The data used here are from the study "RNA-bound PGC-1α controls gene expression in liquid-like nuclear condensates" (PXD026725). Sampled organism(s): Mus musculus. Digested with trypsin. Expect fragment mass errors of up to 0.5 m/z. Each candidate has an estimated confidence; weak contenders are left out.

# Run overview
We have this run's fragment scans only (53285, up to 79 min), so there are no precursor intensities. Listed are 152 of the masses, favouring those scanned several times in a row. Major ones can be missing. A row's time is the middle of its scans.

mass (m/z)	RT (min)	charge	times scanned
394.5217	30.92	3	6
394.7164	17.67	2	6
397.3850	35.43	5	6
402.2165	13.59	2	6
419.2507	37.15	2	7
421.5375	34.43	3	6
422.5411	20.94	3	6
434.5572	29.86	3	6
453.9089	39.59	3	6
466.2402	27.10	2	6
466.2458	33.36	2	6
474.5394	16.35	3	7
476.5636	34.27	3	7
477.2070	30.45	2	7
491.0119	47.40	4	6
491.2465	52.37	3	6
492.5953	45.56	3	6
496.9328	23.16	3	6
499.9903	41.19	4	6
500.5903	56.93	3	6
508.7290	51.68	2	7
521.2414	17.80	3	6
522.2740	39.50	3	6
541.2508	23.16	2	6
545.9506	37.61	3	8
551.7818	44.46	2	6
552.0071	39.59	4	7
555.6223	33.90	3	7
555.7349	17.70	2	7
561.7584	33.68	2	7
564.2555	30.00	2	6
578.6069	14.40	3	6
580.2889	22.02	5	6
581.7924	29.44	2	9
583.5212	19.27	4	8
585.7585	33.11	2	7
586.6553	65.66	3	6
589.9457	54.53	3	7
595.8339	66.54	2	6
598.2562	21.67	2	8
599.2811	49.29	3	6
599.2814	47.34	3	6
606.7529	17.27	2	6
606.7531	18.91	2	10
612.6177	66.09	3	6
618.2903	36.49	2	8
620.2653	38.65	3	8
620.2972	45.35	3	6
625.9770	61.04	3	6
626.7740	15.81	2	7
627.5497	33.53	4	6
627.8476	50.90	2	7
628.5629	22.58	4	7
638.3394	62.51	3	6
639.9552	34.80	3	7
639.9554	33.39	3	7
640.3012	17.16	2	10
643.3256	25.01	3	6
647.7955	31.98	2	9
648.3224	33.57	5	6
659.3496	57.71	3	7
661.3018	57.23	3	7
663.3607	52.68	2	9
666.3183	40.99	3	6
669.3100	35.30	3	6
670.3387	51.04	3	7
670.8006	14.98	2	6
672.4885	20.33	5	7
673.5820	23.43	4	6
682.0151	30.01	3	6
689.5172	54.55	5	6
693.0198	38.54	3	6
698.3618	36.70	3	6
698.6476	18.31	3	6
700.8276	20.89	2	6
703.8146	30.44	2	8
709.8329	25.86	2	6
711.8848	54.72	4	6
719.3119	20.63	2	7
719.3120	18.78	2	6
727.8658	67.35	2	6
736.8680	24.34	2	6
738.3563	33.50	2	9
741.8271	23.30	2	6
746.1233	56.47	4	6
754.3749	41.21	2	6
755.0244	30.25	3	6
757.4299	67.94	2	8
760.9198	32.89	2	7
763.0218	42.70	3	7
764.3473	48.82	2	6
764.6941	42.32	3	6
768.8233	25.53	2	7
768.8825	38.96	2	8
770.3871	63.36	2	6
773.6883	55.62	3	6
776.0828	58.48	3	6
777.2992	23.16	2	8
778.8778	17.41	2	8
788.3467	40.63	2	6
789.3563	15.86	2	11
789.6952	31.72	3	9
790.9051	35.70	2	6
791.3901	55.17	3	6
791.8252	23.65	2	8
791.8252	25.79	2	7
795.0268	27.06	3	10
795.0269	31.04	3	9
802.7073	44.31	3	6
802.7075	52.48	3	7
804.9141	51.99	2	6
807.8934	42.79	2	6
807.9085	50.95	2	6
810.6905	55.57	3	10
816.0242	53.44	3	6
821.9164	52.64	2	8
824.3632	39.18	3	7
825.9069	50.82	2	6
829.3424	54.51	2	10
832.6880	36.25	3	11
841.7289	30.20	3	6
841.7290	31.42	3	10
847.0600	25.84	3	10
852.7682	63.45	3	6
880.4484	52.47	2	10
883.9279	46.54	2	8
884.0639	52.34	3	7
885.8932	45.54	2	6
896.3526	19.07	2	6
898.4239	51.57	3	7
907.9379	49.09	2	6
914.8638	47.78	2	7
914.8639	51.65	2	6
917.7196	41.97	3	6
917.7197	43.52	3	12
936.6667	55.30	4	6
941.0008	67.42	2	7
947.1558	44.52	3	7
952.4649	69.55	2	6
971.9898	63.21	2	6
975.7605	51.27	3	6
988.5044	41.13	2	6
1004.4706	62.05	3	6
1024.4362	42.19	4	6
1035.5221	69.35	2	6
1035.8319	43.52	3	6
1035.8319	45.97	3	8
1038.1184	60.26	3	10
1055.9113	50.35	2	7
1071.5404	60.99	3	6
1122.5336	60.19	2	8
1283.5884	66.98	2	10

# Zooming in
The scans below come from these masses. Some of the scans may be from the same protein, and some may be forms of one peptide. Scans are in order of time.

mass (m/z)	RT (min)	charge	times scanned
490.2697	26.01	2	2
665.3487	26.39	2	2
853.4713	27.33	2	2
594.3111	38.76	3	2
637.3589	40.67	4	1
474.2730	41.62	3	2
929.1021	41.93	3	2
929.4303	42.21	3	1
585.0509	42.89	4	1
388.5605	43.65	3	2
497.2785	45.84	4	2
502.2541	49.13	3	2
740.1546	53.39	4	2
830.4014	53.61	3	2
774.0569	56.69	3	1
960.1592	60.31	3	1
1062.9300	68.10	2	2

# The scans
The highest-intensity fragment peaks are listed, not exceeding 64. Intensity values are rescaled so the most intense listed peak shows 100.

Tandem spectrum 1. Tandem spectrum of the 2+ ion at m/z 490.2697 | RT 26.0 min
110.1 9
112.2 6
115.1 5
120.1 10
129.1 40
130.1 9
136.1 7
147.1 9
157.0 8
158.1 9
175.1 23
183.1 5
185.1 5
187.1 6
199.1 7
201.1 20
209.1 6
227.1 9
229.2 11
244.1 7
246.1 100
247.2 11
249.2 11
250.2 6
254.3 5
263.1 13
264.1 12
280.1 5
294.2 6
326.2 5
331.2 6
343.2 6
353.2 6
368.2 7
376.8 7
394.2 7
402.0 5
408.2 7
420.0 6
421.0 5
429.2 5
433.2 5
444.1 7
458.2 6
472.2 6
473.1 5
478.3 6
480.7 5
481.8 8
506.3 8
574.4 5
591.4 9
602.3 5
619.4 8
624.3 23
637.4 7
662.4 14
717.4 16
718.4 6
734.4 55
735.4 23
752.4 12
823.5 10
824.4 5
Rank 1: RSVYIDAR
Chance of being right: 0.99
From: Zinc finger CCCH domain-containing protein 15 (Zc3h15, Q3TIV5)
Assigned peaks: 175.1 -> y1, 246.1 -> y2, 637.4 -> y5, 823.5 -> y7, 244.1 -> b2, 506.3 -> b4, 619.4 -> b5, 734.4 -> b6, 157.0 -> y1-H2O, 158.1 -> y1-NH3, 229.2 -> y2-NH3, 227.1 -> b2-NH3, 326.2 -> b3-NH3, 602.3 -> b5-NH3, 717.4 -> b6-NH3, 129.1 -> a1, 478.3 -> a4, 591.4 -> a5, 136.1 -> imm(Y), 735.4 -> b6+i, 824.4 -> y7+i

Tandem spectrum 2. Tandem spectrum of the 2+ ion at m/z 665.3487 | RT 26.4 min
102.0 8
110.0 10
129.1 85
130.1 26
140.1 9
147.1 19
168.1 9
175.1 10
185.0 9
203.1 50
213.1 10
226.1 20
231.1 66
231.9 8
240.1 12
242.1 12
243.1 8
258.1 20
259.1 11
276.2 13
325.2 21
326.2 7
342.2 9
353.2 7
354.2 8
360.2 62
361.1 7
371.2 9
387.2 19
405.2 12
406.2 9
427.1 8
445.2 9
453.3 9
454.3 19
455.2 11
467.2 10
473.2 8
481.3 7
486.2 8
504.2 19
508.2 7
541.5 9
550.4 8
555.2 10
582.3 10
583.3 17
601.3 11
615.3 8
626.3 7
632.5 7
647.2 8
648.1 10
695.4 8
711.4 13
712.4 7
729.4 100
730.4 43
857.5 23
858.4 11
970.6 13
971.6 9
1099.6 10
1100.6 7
Rank 1: TEELKPQVEEK
Chance of being right: 0.99
From: Ras GTPase-activating protein-binding protein 2 (G3bp2, P97379)
Assigned peaks: 147.1 -> y1, 276.2 -> y2, 405.2 -> y3, 504.2 -> y4, 632.5 -> y5, 729.4 -> y6, 857.5 -> y7, 970.6 -> y8, 1099.6 -> y9, 550.4 -> y9²⁺, 231.1 -> b2, 360.2 -> b3, 473.2 -> b4, 601.3 -> b5, 129.1 -> y1-H2O, 387.2 -> y3-H2O, 615.3 -> y5-NH3, 711.4 -> y6-H2O, 213.1 -> b2-H2O, 342.2 -> b3-H2O, 583.3 -> b5-H2O, 203.1 -> a2, 445.2 -> a4, 486.2 -> y4-H2O or y8²⁺, 361.1 -> b3+i, 730.4 -> y6+i, 858.4 -> y7+i, 971.6 -> y8+i, 1100.6 -> y9+i

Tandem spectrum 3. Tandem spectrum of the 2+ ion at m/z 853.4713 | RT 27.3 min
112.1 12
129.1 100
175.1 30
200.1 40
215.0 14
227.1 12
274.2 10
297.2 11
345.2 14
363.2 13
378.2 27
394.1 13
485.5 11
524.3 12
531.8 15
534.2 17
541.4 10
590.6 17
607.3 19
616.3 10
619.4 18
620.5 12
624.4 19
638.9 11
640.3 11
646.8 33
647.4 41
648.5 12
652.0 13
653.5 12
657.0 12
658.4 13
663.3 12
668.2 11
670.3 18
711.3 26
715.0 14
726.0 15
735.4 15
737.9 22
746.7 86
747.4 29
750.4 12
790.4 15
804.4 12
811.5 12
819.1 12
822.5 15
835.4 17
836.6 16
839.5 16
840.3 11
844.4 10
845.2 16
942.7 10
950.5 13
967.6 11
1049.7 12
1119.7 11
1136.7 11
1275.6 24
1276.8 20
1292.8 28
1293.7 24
Rank 1: VDAKPEVQSQPPRVR
Chance of being right: 0.99
From: Ras GTPase-activating protein-binding protein 2 (G3bp2, P97379)
Assigned peaks: 175.1 -> y1, 274.2 -> y2, 624.4 -> y5, 839.5 -> y7, 967.6 -> y8, 1292.8 -> y11, 646.8 -> y11²⁺, 746.7 -> y13²⁺, 215.0 -> b2, 640.3 -> b6, 735.4 -> y6-NH3, 822.5 -> y7-NH3, 950.5 -> y8-NH3, 844.4 -> prec-H2O²⁺, 840.3 -> y7+i, 1293.7 -> y11+i

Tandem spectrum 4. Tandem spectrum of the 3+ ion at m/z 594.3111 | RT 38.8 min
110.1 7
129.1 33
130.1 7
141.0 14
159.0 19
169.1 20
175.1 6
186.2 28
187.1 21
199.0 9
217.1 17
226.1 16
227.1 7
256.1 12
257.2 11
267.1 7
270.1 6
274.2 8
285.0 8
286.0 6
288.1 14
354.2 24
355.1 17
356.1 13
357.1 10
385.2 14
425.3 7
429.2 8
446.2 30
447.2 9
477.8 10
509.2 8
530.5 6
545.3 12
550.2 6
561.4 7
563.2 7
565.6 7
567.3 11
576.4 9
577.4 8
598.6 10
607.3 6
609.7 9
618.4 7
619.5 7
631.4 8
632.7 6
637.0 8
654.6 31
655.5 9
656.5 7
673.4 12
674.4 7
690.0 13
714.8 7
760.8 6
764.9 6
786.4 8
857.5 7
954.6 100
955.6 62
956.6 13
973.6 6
Rank 1: DASEAPAGKPALQVPSSR
Chance of being right: 0.99
From: WAS/WASL-interacting protein family member 2 (Wipf2, Q6PEV3)
Assigned peaks: 175.1 -> y1, 446.2 -> y4, 545.3 -> y5, 673.4 -> y6, 786.4 -> y7, 857.5 -> y8, 954.6 -> y9, 477.8 -> y9²⁺, 654.6 -> y13²⁺, 690.0 -> y14²⁺, 274.2 -> b3, 561.4 -> y11-H2O²⁺, 169.1 -> b2-H2O, 256.1 -> b3-H2O, 159.0 -> a2, 447.2 -> y4+i, 955.6 -> y9+i

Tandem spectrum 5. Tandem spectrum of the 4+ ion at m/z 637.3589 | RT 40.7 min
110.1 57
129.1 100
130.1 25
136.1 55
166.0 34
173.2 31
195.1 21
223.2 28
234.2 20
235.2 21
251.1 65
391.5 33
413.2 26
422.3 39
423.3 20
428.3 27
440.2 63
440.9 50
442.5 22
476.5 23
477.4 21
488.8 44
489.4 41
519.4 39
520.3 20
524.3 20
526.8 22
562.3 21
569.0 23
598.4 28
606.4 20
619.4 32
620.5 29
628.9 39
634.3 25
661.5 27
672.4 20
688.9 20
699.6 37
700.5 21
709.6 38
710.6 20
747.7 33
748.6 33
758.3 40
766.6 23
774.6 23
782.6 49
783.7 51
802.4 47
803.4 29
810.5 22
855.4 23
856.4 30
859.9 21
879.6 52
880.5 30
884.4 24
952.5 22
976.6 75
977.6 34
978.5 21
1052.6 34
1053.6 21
Rank 1: LHPGREGHPAPPPVKPPPSPVNIR
Chance of being right: 0.99
From: WAS/WASL-interacting protein family member 2 (Wipf2, Q6PEV3)
Assigned peaks: 598.4 -> y5, 782.6 -> y7, 879.6 -> y8, 976.6 -> y9, 699.6 -> y13²⁺, 783.7 -> y15²⁺, 251.1 -> b2, 884.4 -> b8, 1052.6 -> b10, 526.8 -> b10²⁺, 774.6 -> y15-H2O²⁺, 223.2 -> a2, 672.4 -> b13²⁺ or b6-H2O, 110.1 -> imm(H), 880.5 -> y8+i, 977.6 -> y9+i, 1053.6 -> b10+i

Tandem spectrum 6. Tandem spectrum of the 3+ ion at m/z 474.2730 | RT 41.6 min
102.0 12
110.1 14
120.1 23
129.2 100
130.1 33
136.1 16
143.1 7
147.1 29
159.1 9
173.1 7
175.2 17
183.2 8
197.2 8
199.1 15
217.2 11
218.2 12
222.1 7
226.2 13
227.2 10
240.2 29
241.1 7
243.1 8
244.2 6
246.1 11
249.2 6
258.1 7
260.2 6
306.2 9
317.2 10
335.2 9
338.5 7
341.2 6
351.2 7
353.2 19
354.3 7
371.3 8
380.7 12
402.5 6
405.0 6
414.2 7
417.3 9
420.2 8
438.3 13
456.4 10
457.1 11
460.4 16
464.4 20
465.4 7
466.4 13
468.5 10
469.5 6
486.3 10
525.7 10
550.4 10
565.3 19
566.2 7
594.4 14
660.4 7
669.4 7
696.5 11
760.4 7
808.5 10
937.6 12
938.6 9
Rank 1: EKIIEDKTFGLK
Chance of being right: 0.99
From: Zinc finger CCCH domain-containing protein 15 (Zc3h15, Q3TIV5)
Assigned peaks: 147.1 -> y1, 260.2 -> y2, 317.2 -> y3, 159.1 -> y3²⁺, 464.4 -> y4, 565.3 -> y5, 808.5 -> y7, 405.0 -> y7²⁺, 937.6 -> y8, 258.1 -> b2, 371.3 -> b3, 129.2 -> y1-H2O, 240.2 -> b2-H2O, 353.2 -> b3-H2O, 466.4 -> b4-H2O, 102.0 -> a1, 456.4 -> a4, 468.5 -> prec-H2O³⁺, 120.1 -> imm(F), 465.4 -> y4+i, 566.2 -> y5+i, 938.6 -> y8+i

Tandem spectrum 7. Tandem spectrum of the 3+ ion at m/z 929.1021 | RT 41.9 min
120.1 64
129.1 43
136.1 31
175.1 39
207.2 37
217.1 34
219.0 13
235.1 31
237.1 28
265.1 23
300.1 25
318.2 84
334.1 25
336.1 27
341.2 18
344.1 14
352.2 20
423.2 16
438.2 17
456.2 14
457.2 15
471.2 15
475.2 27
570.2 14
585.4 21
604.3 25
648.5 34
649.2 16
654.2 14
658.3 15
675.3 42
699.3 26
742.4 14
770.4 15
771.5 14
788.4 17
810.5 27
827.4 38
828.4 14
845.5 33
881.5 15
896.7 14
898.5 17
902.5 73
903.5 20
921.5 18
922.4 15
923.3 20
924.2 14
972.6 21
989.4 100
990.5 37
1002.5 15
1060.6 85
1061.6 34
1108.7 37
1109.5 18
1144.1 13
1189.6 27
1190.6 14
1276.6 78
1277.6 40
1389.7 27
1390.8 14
Rank 1: FSTYAPDKDENKLSEASGGLAENGER
Chance of being right: 0.99
From: Zinc finger CCCH domain-containing protein 15 (Zc3h15, Q3TIV5)
Assigned peaks: 175.1 -> y1, 475.2 -> y4, 604.3 -> y5, 675.3 -> y6, 788.4 -> y7, 845.5 -> y8, 423.2 -> y8²⁺, 902.5 -> y9, 989.4 -> y10, 1060.6 -> y11, 1189.6 -> y12, 1276.6 -> y13, 1389.7 -> y14, 1002.5 -> y19²⁺, 1108.7 -> y21²⁺, 1144.1 -> y22²⁺, 235.1 -> b2, 336.1 -> b3, 570.2 -> b5, 699.3 -> b12²⁺, 344.1 -> y3-NH3, 457.2 -> y4-H2O, 658.3 -> y6-NH3, 770.4 -> y7-H2O, 217.1 -> b2-H2O, 318.2 -> b3-H2O, 207.2 -> a2, 923.3 -> prec-H2O³⁺, 120.1 -> imm(F), 136.1 -> imm(Y), 903.5 -> y9+i, 990.5 -> y10+i, 1061.6 -> y11+i, 1190.6 -> y12+i, 1277.6 -> y13+i, 1390.8 -> y14+i

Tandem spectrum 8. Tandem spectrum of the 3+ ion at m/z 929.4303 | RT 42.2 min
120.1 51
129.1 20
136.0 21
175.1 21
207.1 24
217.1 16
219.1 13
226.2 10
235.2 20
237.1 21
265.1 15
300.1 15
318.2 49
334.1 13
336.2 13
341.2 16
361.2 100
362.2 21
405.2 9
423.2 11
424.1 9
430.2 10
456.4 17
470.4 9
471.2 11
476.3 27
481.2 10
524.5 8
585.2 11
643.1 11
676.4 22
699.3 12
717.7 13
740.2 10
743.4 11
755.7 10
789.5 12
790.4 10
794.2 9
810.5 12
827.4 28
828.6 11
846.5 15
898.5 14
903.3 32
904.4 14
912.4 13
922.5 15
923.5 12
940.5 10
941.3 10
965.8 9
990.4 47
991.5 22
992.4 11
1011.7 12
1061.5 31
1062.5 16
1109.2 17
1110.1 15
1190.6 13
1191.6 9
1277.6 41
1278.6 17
Against scan 7, this peptide measures about 0.98 Da heavier. Shared peaks include scan 7's b2, b3 and y1.
Rank 1: FSTYAPDKDENKLSEASGGLAEN(deam)GER
Chance of being right: 0.98
From: Zinc finger CCCH domain-containing protein 15 (Zc3h15, Q3TIV5)
Assigned peaks: 175.1 -> y1, 361.2 -> y3, 476.3 -> y4, 676.4 -> y6, 789.5 -> y7, 846.5 -> y8, 903.3 -> y9, 990.4 -> y10, 1061.5 -> y11, 1190.6 -> y12, 1277.6 -> y13, 1109.2 -> y21²⁺, 235.2 -> b2, 336.2 -> b3, 755.7 -> b13²⁺, 217.1 -> b2-H2O, 318.2 -> b3-H2O, 481.2 -> b4-H2O, 207.1 -> a2, 471.2 -> a4, 120.1 -> imm(F), 136.0 -> imm(Y), 362.2 -> y3+i, 904.4 -> y9+i, 991.5 -> y10+i, 1062.5 -> y11+i, 1191.6 -> y12+i, 1278.6 -> y13+i

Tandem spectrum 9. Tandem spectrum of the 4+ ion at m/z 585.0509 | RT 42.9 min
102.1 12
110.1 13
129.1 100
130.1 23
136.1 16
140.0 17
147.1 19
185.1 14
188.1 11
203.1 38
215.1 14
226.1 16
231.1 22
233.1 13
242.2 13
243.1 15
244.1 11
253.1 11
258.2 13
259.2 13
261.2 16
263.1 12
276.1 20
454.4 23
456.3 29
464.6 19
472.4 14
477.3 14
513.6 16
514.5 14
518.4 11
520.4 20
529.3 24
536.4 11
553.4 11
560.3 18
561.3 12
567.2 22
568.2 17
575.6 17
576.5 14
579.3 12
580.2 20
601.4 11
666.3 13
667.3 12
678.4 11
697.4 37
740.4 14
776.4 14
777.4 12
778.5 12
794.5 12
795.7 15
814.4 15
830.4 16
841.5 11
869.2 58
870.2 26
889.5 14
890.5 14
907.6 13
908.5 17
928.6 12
Compared with scan 2, the neutral mass is about 1007.49 Da heavier. Shared peaks include that scan's b2, b5, y1 and y2.
Rank 1: TEELKPQVEEKHLEELEEK
Chance of being right: 0.99
From: Ras GTPase-activating protein-binding protein 2 (G3bp2, P97379)
Assigned peaks: 147.1 -> y1, 276.1 -> y2, 518.4 -> y4, 776.4 -> y6, 889.5 -> y7, 869.2 -> y14²⁺, 231.1 -> b2, 601.4 -> b5, 129.1 -> y1-H2O, 258.2 -> y2-H2O, 907.6 -> b8-H2O, 203.1 -> a2, 110.1 -> imm(H)

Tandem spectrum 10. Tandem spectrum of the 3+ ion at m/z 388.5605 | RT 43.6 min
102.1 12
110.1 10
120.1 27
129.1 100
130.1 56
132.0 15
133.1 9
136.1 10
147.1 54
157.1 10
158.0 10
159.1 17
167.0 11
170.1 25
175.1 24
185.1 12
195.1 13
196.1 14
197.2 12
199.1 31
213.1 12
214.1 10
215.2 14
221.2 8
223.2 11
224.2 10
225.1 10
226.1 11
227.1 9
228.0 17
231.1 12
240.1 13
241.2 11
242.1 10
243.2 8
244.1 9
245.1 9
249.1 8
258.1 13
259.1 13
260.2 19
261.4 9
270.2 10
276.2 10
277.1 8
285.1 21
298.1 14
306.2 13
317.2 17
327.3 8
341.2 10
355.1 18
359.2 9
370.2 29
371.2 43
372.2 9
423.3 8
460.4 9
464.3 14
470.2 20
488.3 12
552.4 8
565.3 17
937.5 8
Compared with scan 6, this peptide measures about 257.14 Da lighter. Shared peaks include that scan's y1, y2, y3, y4, y5 and y8.
Rank 1: IIEDKTFGLK
Chance of being right: 0.99
From: Zinc finger CCCH domain-containing protein 15 (Zc3h15, Q3TIV5)
Assigned peaks: 147.1 -> y1, 260.2 -> y2, 317.2 -> y3, 464.3 -> y4, 565.3 -> y5, 937.5 -> y8, 129.1 -> y1-H2O, 199.1 -> a2, 120.1 -> imm(F)

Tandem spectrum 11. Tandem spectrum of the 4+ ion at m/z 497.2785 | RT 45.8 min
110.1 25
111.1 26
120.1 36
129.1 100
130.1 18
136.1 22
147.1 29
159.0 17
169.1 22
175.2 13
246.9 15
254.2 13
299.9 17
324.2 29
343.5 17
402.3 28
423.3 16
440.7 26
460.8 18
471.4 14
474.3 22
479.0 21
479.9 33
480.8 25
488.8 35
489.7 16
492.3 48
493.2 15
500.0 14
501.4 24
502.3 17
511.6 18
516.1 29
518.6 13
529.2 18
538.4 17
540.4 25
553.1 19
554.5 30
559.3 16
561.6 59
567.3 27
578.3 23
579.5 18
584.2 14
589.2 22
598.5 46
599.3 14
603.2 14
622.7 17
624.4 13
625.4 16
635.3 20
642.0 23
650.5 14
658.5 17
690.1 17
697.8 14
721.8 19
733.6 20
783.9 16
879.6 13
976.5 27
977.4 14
Compared with scan 5, the neutral mass is about 560.32 Da lighter. The peaks in common include that scan's y5 and y8. Moved by the same mass, divided by the ion's charge: that scan's b8 to 324.2 (b3 here), b10 to 492.3 (b5 here), b10²⁺ to 246.9 (b5²⁺ here).
Rank 1: EGHPAPPPVKPPPSPVNIR
Chance of being right: 0.99
From: WAS/WASL-interacting protein family member 2 (Wipf2, Q6PEV3)
Assigned peaks: 175.2 -> y1, 402.3 -> y3, 501.4 -> y4, 598.5 -> y5, 299.9 -> y5²⁺, 879.6 -> y8, 488.8 -> y9²⁺, 553.1 -> y10²⁺, 324.2 -> b3, 492.3 -> b5, 246.9 -> b5²⁺, 589.2 -> b6, 554.5 -> b11²⁺, 479.9 -> y9-H2O²⁺, 169.1 -> b2-H2O, 783.9 -> b16-H2O²⁺ or y15²⁺, 110.1 -> imm(H), 493.2 -> b5+i, 599.3 -> y5+i

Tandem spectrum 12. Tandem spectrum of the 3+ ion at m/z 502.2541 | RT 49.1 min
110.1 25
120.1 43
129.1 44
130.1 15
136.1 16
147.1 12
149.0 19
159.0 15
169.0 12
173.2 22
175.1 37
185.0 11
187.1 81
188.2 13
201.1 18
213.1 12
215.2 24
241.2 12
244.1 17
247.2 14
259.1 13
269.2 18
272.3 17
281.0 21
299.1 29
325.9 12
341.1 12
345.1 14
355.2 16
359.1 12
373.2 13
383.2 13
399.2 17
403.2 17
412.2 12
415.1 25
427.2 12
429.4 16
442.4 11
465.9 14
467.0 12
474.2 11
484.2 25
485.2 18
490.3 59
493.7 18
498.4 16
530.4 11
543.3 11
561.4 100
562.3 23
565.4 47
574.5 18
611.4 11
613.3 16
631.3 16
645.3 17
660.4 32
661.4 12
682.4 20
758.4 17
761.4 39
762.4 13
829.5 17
Rank 1: DVEETGITVASVER
Chance of being right: 0.99
From: Zinc finger CCCH domain-containing protein 15 (Zc3h15, Q3TIV5)
Assigned peaks: 175.1 -> y1, 403.2 -> y3, 490.3 -> y4, 561.4 -> y5, 660.4 -> y6, 761.4 -> y7, 215.2 -> b2, 631.3 -> b6, 613.3 -> b6-H2O, 187.1 -> a2, 562.3 -> y5+i, 661.4 -> y6+i, 762.4 -> y7+i

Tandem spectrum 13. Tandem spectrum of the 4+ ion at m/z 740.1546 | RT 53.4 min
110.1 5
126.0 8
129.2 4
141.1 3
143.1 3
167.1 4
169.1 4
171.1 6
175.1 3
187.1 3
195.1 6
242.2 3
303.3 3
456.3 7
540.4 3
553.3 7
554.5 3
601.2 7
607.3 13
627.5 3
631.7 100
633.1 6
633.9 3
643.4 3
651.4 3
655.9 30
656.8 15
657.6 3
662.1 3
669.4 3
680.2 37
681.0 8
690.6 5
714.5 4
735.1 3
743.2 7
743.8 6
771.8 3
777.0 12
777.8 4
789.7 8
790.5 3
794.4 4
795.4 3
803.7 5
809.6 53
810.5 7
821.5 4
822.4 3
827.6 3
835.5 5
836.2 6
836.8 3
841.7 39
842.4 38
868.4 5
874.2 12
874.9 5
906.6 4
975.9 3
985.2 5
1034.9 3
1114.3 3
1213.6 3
Rank 1: GLAPPPPTSATPSLLSNRPPPPAREPPSR
Chance of being right: 0.99
From: WAS/WASL-interacting protein family member 2 (Wipf2, Q6PEV3)
Assigned peaks: 175.1 -> y1, 456.3 -> y4, 1114.3 -> y21²⁺, 777.0 -> y22³⁺, 809.6 -> y23³⁺, 841.7 -> y24³⁺, 874.2 -> y25³⁺, 171.1 -> b2, 242.2 -> b3, 794.4 -> y7-H2O, 143.1 -> a2

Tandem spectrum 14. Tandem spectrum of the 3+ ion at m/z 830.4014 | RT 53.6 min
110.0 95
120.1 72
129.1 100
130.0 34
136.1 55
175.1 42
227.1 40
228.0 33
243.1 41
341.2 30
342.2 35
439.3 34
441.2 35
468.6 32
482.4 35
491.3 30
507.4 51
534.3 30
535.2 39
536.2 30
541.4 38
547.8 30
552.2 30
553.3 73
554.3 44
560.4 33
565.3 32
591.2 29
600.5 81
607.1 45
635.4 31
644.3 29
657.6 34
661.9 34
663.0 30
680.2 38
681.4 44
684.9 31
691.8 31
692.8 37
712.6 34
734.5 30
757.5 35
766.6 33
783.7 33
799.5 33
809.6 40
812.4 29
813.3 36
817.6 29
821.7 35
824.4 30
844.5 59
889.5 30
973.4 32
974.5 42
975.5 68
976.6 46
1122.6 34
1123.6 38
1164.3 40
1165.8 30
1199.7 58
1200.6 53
Rank 1: YSFHPVEDFPAPEEYKHLQR
Chance of being right: 0.99
From: WAS/WASL-interacting protein family member 2 (Wipf2, Q6PEV3)
Assigned peaks: 175.1 -> y1, 553.3 -> y4, 681.4 -> y5, 844.5 -> y6, 973.4 -> y7, 1199.7 -> y9, 535.2 -> b4, 975.5 -> b8, 1122.6 -> b9, 824.4 -> prec-H2O³⁺, 110.0 -> imm(H), 120.1 -> imm(F), 136.1 -> imm(Y), 976.6 -> b8+i, 1200.6 -> y9+i

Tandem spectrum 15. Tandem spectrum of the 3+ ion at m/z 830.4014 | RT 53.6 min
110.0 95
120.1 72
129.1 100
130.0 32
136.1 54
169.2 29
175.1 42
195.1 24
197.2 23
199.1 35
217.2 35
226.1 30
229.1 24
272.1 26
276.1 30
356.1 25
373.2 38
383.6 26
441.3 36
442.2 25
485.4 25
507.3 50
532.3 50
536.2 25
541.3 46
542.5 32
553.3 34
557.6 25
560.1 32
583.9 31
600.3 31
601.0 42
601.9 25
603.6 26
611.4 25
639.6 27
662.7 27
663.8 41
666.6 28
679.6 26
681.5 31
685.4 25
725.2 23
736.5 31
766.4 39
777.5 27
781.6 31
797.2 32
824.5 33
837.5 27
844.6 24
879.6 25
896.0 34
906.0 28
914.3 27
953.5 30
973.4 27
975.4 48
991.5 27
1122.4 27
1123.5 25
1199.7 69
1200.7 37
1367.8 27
The same precursor as scan 14 and at about the same time. Shared peaks include scan 14's b8, b9, y1, y4, y5, y6, y7 and y9.
Rank 1: YSFHPVEDFPAPEEYKHLQR
Chance of being right: 0.90
From: WAS/WASL-interacting protein family member 2 (Wipf2, Q6PEV3)
Assigned peaks: 175.1 -> y1, 553.3 -> y4, 681.5 -> y5, 844.6 -> y6, 973.4 -> y7, 1199.7 -> y9, 600.3 -> y9²⁺, 1367.8 -> y11, 975.4 -> b8, 1122.4 -> b9, 536.2 -> y4-NH3, 685.4 -> b12-H2O²⁺, 824.5 -> prec-H2O³⁺, 110.0 -> imm(H), 120.1 -> imm(F), 136.1 -> imm(Y), 1123.5 -> b9+i, 1200.7 -> y9+i

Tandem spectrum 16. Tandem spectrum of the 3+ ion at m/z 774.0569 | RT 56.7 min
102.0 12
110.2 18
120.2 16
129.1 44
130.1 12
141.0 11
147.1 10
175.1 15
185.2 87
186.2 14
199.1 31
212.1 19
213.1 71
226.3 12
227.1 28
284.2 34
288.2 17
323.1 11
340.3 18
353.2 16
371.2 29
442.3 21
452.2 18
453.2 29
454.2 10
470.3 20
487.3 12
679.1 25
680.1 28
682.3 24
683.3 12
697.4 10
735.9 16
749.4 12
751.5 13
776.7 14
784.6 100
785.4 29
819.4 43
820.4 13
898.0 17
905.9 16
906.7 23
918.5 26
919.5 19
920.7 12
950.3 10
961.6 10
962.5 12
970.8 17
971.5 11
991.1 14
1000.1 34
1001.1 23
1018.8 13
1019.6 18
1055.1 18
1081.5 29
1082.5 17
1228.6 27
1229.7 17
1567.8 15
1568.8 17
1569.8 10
Rank 1: VLAPEGSVPNKFYVHNDMFR
Chance of being right: 0.99
From: Ras GTPase-activating protein-binding protein 2 (G3bp2, P97379)
Assigned peaks: 175.1 -> y1, 453.2 -> y3, 227.1 -> y3²⁺, 682.3 -> y5, 819.4 -> y6, 918.5 -> y7, 1081.5 -> y8, 1228.6 -> y9, 679.1 -> y10²⁺, 735.9 -> y11²⁺, 1567.8 -> y12, 784.6 -> y12²⁺, 905.9 -> y15²⁺, 970.8 -> y16²⁺, 213.1 -> b2, 284.2 -> b3, 751.5 -> b14²⁺, 1000.1 -> b18²⁺, 961.6 -> y16-H2O²⁺, 991.1 -> b18-H2O²⁺, 185.2 -> a2, 110.2 -> imm(H), 120.2 -> imm(F), 454.2 -> y3+i, 683.3 -> y5+i, 820.4 -> y6+i, 919.5 -> y7+i, 1082.5 -> y8+i, 1229.7 -> y9+i, 1568.8 -> y12+i

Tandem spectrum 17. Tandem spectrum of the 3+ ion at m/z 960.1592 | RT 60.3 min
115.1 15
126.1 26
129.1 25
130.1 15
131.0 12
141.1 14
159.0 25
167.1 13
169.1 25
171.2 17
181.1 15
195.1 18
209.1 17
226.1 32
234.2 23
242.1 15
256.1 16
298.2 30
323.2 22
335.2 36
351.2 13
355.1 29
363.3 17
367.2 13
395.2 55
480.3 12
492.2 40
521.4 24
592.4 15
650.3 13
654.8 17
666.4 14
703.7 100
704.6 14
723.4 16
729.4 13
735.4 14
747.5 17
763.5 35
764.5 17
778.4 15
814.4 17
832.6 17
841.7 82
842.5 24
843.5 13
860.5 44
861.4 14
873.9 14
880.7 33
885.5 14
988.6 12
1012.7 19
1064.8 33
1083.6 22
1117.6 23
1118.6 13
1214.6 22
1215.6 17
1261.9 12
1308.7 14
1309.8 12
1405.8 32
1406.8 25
Rank 1: SATPPPAEPASLPQEPPKAFSWASVTSK
Chance of being right: 0.99
From: Ras GTPase-activating protein-binding protein 2 (G3bp2, P97379)
Assigned peaks: 234.2 -> y2, 335.2 -> y3, 521.4 -> y5, 592.4 -> y6, 778.4 -> y7, 1012.7 -> y9, 1083.6 -> y10, 1308.7 -> y12, 1405.8 -> y13, 703.7 -> y13²⁺, 880.7 -> y16²⁺, 1064.8 -> y20²⁺, 1261.9 -> y24²⁺, 841.7 -> y24³⁺, 873.9 -> y25³⁺, 129.1 -> y1-H2O, 141.1 -> b2-H2O, 242.1 -> b3-H2O, 988.6 -> b11-H2O, 723.4 -> a8, 1309.8 -> y12+i, 1406.8 -> y13+i

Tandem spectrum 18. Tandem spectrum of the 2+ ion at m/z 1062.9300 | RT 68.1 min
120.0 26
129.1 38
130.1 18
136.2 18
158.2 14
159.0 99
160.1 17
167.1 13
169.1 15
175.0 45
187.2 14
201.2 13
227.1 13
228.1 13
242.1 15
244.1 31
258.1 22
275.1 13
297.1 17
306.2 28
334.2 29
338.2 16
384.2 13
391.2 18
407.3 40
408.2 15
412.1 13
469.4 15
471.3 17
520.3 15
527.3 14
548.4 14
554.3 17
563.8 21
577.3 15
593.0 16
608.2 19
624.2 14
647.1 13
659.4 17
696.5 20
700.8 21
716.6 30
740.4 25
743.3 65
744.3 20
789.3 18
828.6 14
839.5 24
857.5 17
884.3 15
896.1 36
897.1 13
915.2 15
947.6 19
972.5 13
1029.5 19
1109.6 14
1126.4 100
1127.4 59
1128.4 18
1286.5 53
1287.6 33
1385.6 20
Rank 1: YGWFWVC(cam)PGGGDNC(cam)MYR
Chance of being right: 0.99
From: Zinc finger CCCH domain-containing protein 15 (Zc3h15, Q3TIV5)
Assigned peaks: 175.0 -> y1, 338.2 -> y2, 743.3 -> y5, 972.5 -> y8, 1029.5 -> y9, 1126.4 -> y10, 563.8 -> y10²⁺, 1286.5 -> y11, 1385.6 -> y12, 407.3 -> b3, 554.3 -> b4, 740.4 -> b5, 839.5 -> b6, 158.2 -> y1-NH3, 120.0 -> imm(F), 159.0 -> imm(W), 408.2 -> b3+i, 744.3 -> y5+i, 1127.4 -> y10+i, 1287.6 -> y11+i

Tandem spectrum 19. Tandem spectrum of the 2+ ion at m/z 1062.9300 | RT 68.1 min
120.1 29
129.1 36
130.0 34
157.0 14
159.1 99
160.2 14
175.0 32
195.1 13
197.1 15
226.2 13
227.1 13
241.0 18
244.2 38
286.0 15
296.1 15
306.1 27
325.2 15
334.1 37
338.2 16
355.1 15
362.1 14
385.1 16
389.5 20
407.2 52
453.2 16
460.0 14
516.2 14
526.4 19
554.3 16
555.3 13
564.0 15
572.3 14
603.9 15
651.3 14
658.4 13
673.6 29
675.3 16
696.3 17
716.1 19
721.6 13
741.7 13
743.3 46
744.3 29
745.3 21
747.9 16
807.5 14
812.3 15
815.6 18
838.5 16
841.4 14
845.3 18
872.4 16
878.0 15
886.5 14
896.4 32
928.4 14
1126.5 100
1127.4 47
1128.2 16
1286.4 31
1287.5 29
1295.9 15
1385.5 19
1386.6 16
Same precursor as scan 18 and at about the same time. Recurring here: that scan's b3, b4, y1, y2, y5, y10, y11 and y12.
Rank 1: YGWFWVC(cam)PGGGDNC(cam)MYR
Chance of being right: 0.99
From: Zinc finger CCCH domain-containing protein 15 (Zc3h15, Q3TIV5)
Assigned peaks: 175.0 -> y1, 338.2 -> y2, 743.3 -> y5, 1126.5 -> y10, 1286.4 -> y11, 1385.5 -> y12, 407.2 -> b3, 554.3 -> b4, 157.0 -> y1-H2O, 841.4 -> y6-NH3, 120.1 -> imm(F), 159.1 -> imm(W), 1127.4 -> y10+i, 1287.5 -> y11+i, 1386.6 -> y12+i

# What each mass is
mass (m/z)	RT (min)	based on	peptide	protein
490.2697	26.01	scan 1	RSVYIDAR	Zc3h15
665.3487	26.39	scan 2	TEELKPQVEEK	G3bp2
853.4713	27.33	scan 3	VDAKPEVQSQPPRVR	G3bp2
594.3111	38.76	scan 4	DASEAPAGKPALQVPSSR	Wipf2
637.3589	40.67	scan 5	LHPGREGHPAPPPVKPPPSPVNIR	Wipf2
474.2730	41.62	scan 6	EKIIEDKTFGLK	Zc3h15
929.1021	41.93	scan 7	FSTYAPDKDENKLSEASGGLAENGER	Zc3h15
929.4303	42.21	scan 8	FSTYAPDKDENKLSEASGGLAEN(deam)GER	Zc3h15
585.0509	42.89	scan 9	TEELKPQVEEKHLEELEEK	G3bp2
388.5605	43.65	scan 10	IIEDKTFGLK	Zc3h15
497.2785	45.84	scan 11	EGHPAPPPVKPPPSPVNIR	Wipf2
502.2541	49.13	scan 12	DVEETGITVASVER	Zc3h15
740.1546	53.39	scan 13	GLAPPPPTSATPSLLSNRPPPPAREPPSR	Wipf2
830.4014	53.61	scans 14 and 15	YSFHPVEDFPAPEEYKHLQR	Wipf2
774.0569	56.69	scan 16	VLAPEGSVPNKFYVHNDMFR	G3bp2
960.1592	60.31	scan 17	SATPPPAEPASLPQEPPKAFSWASVTSK	G3bp2
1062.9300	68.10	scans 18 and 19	YGWFWVC(cam)PGGGDNC(cam)MYR	Zc3h15

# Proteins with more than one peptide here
- Scans 1, 6, 7, 8, 10, 12, 18 and 19: 6 peptides of Zinc finger CCCH domain-containing protein 15 (Zc3h15, Q3TIV5). These scans cover residues 21-32, 134-141, 192-208 and 341-380 of its 426 residues.
- Scans 2, 3, 9, 16 and 17: 5 peptides of Ras GTPase-activating protein-binding protein 2 (G3bp2, P97379). These scans cover residues 113-132, 206-252 and 278-292 of its 482 residues.
- Scans 4, 5, 11, 13, 14 and 15: 5 peptides of WAS/WASL-interacting protein family member 2 (Wipf2, Q6PEV3). These scans cover residues 102-119, 217-240, 293-321 and 400-419 of its 440 residues.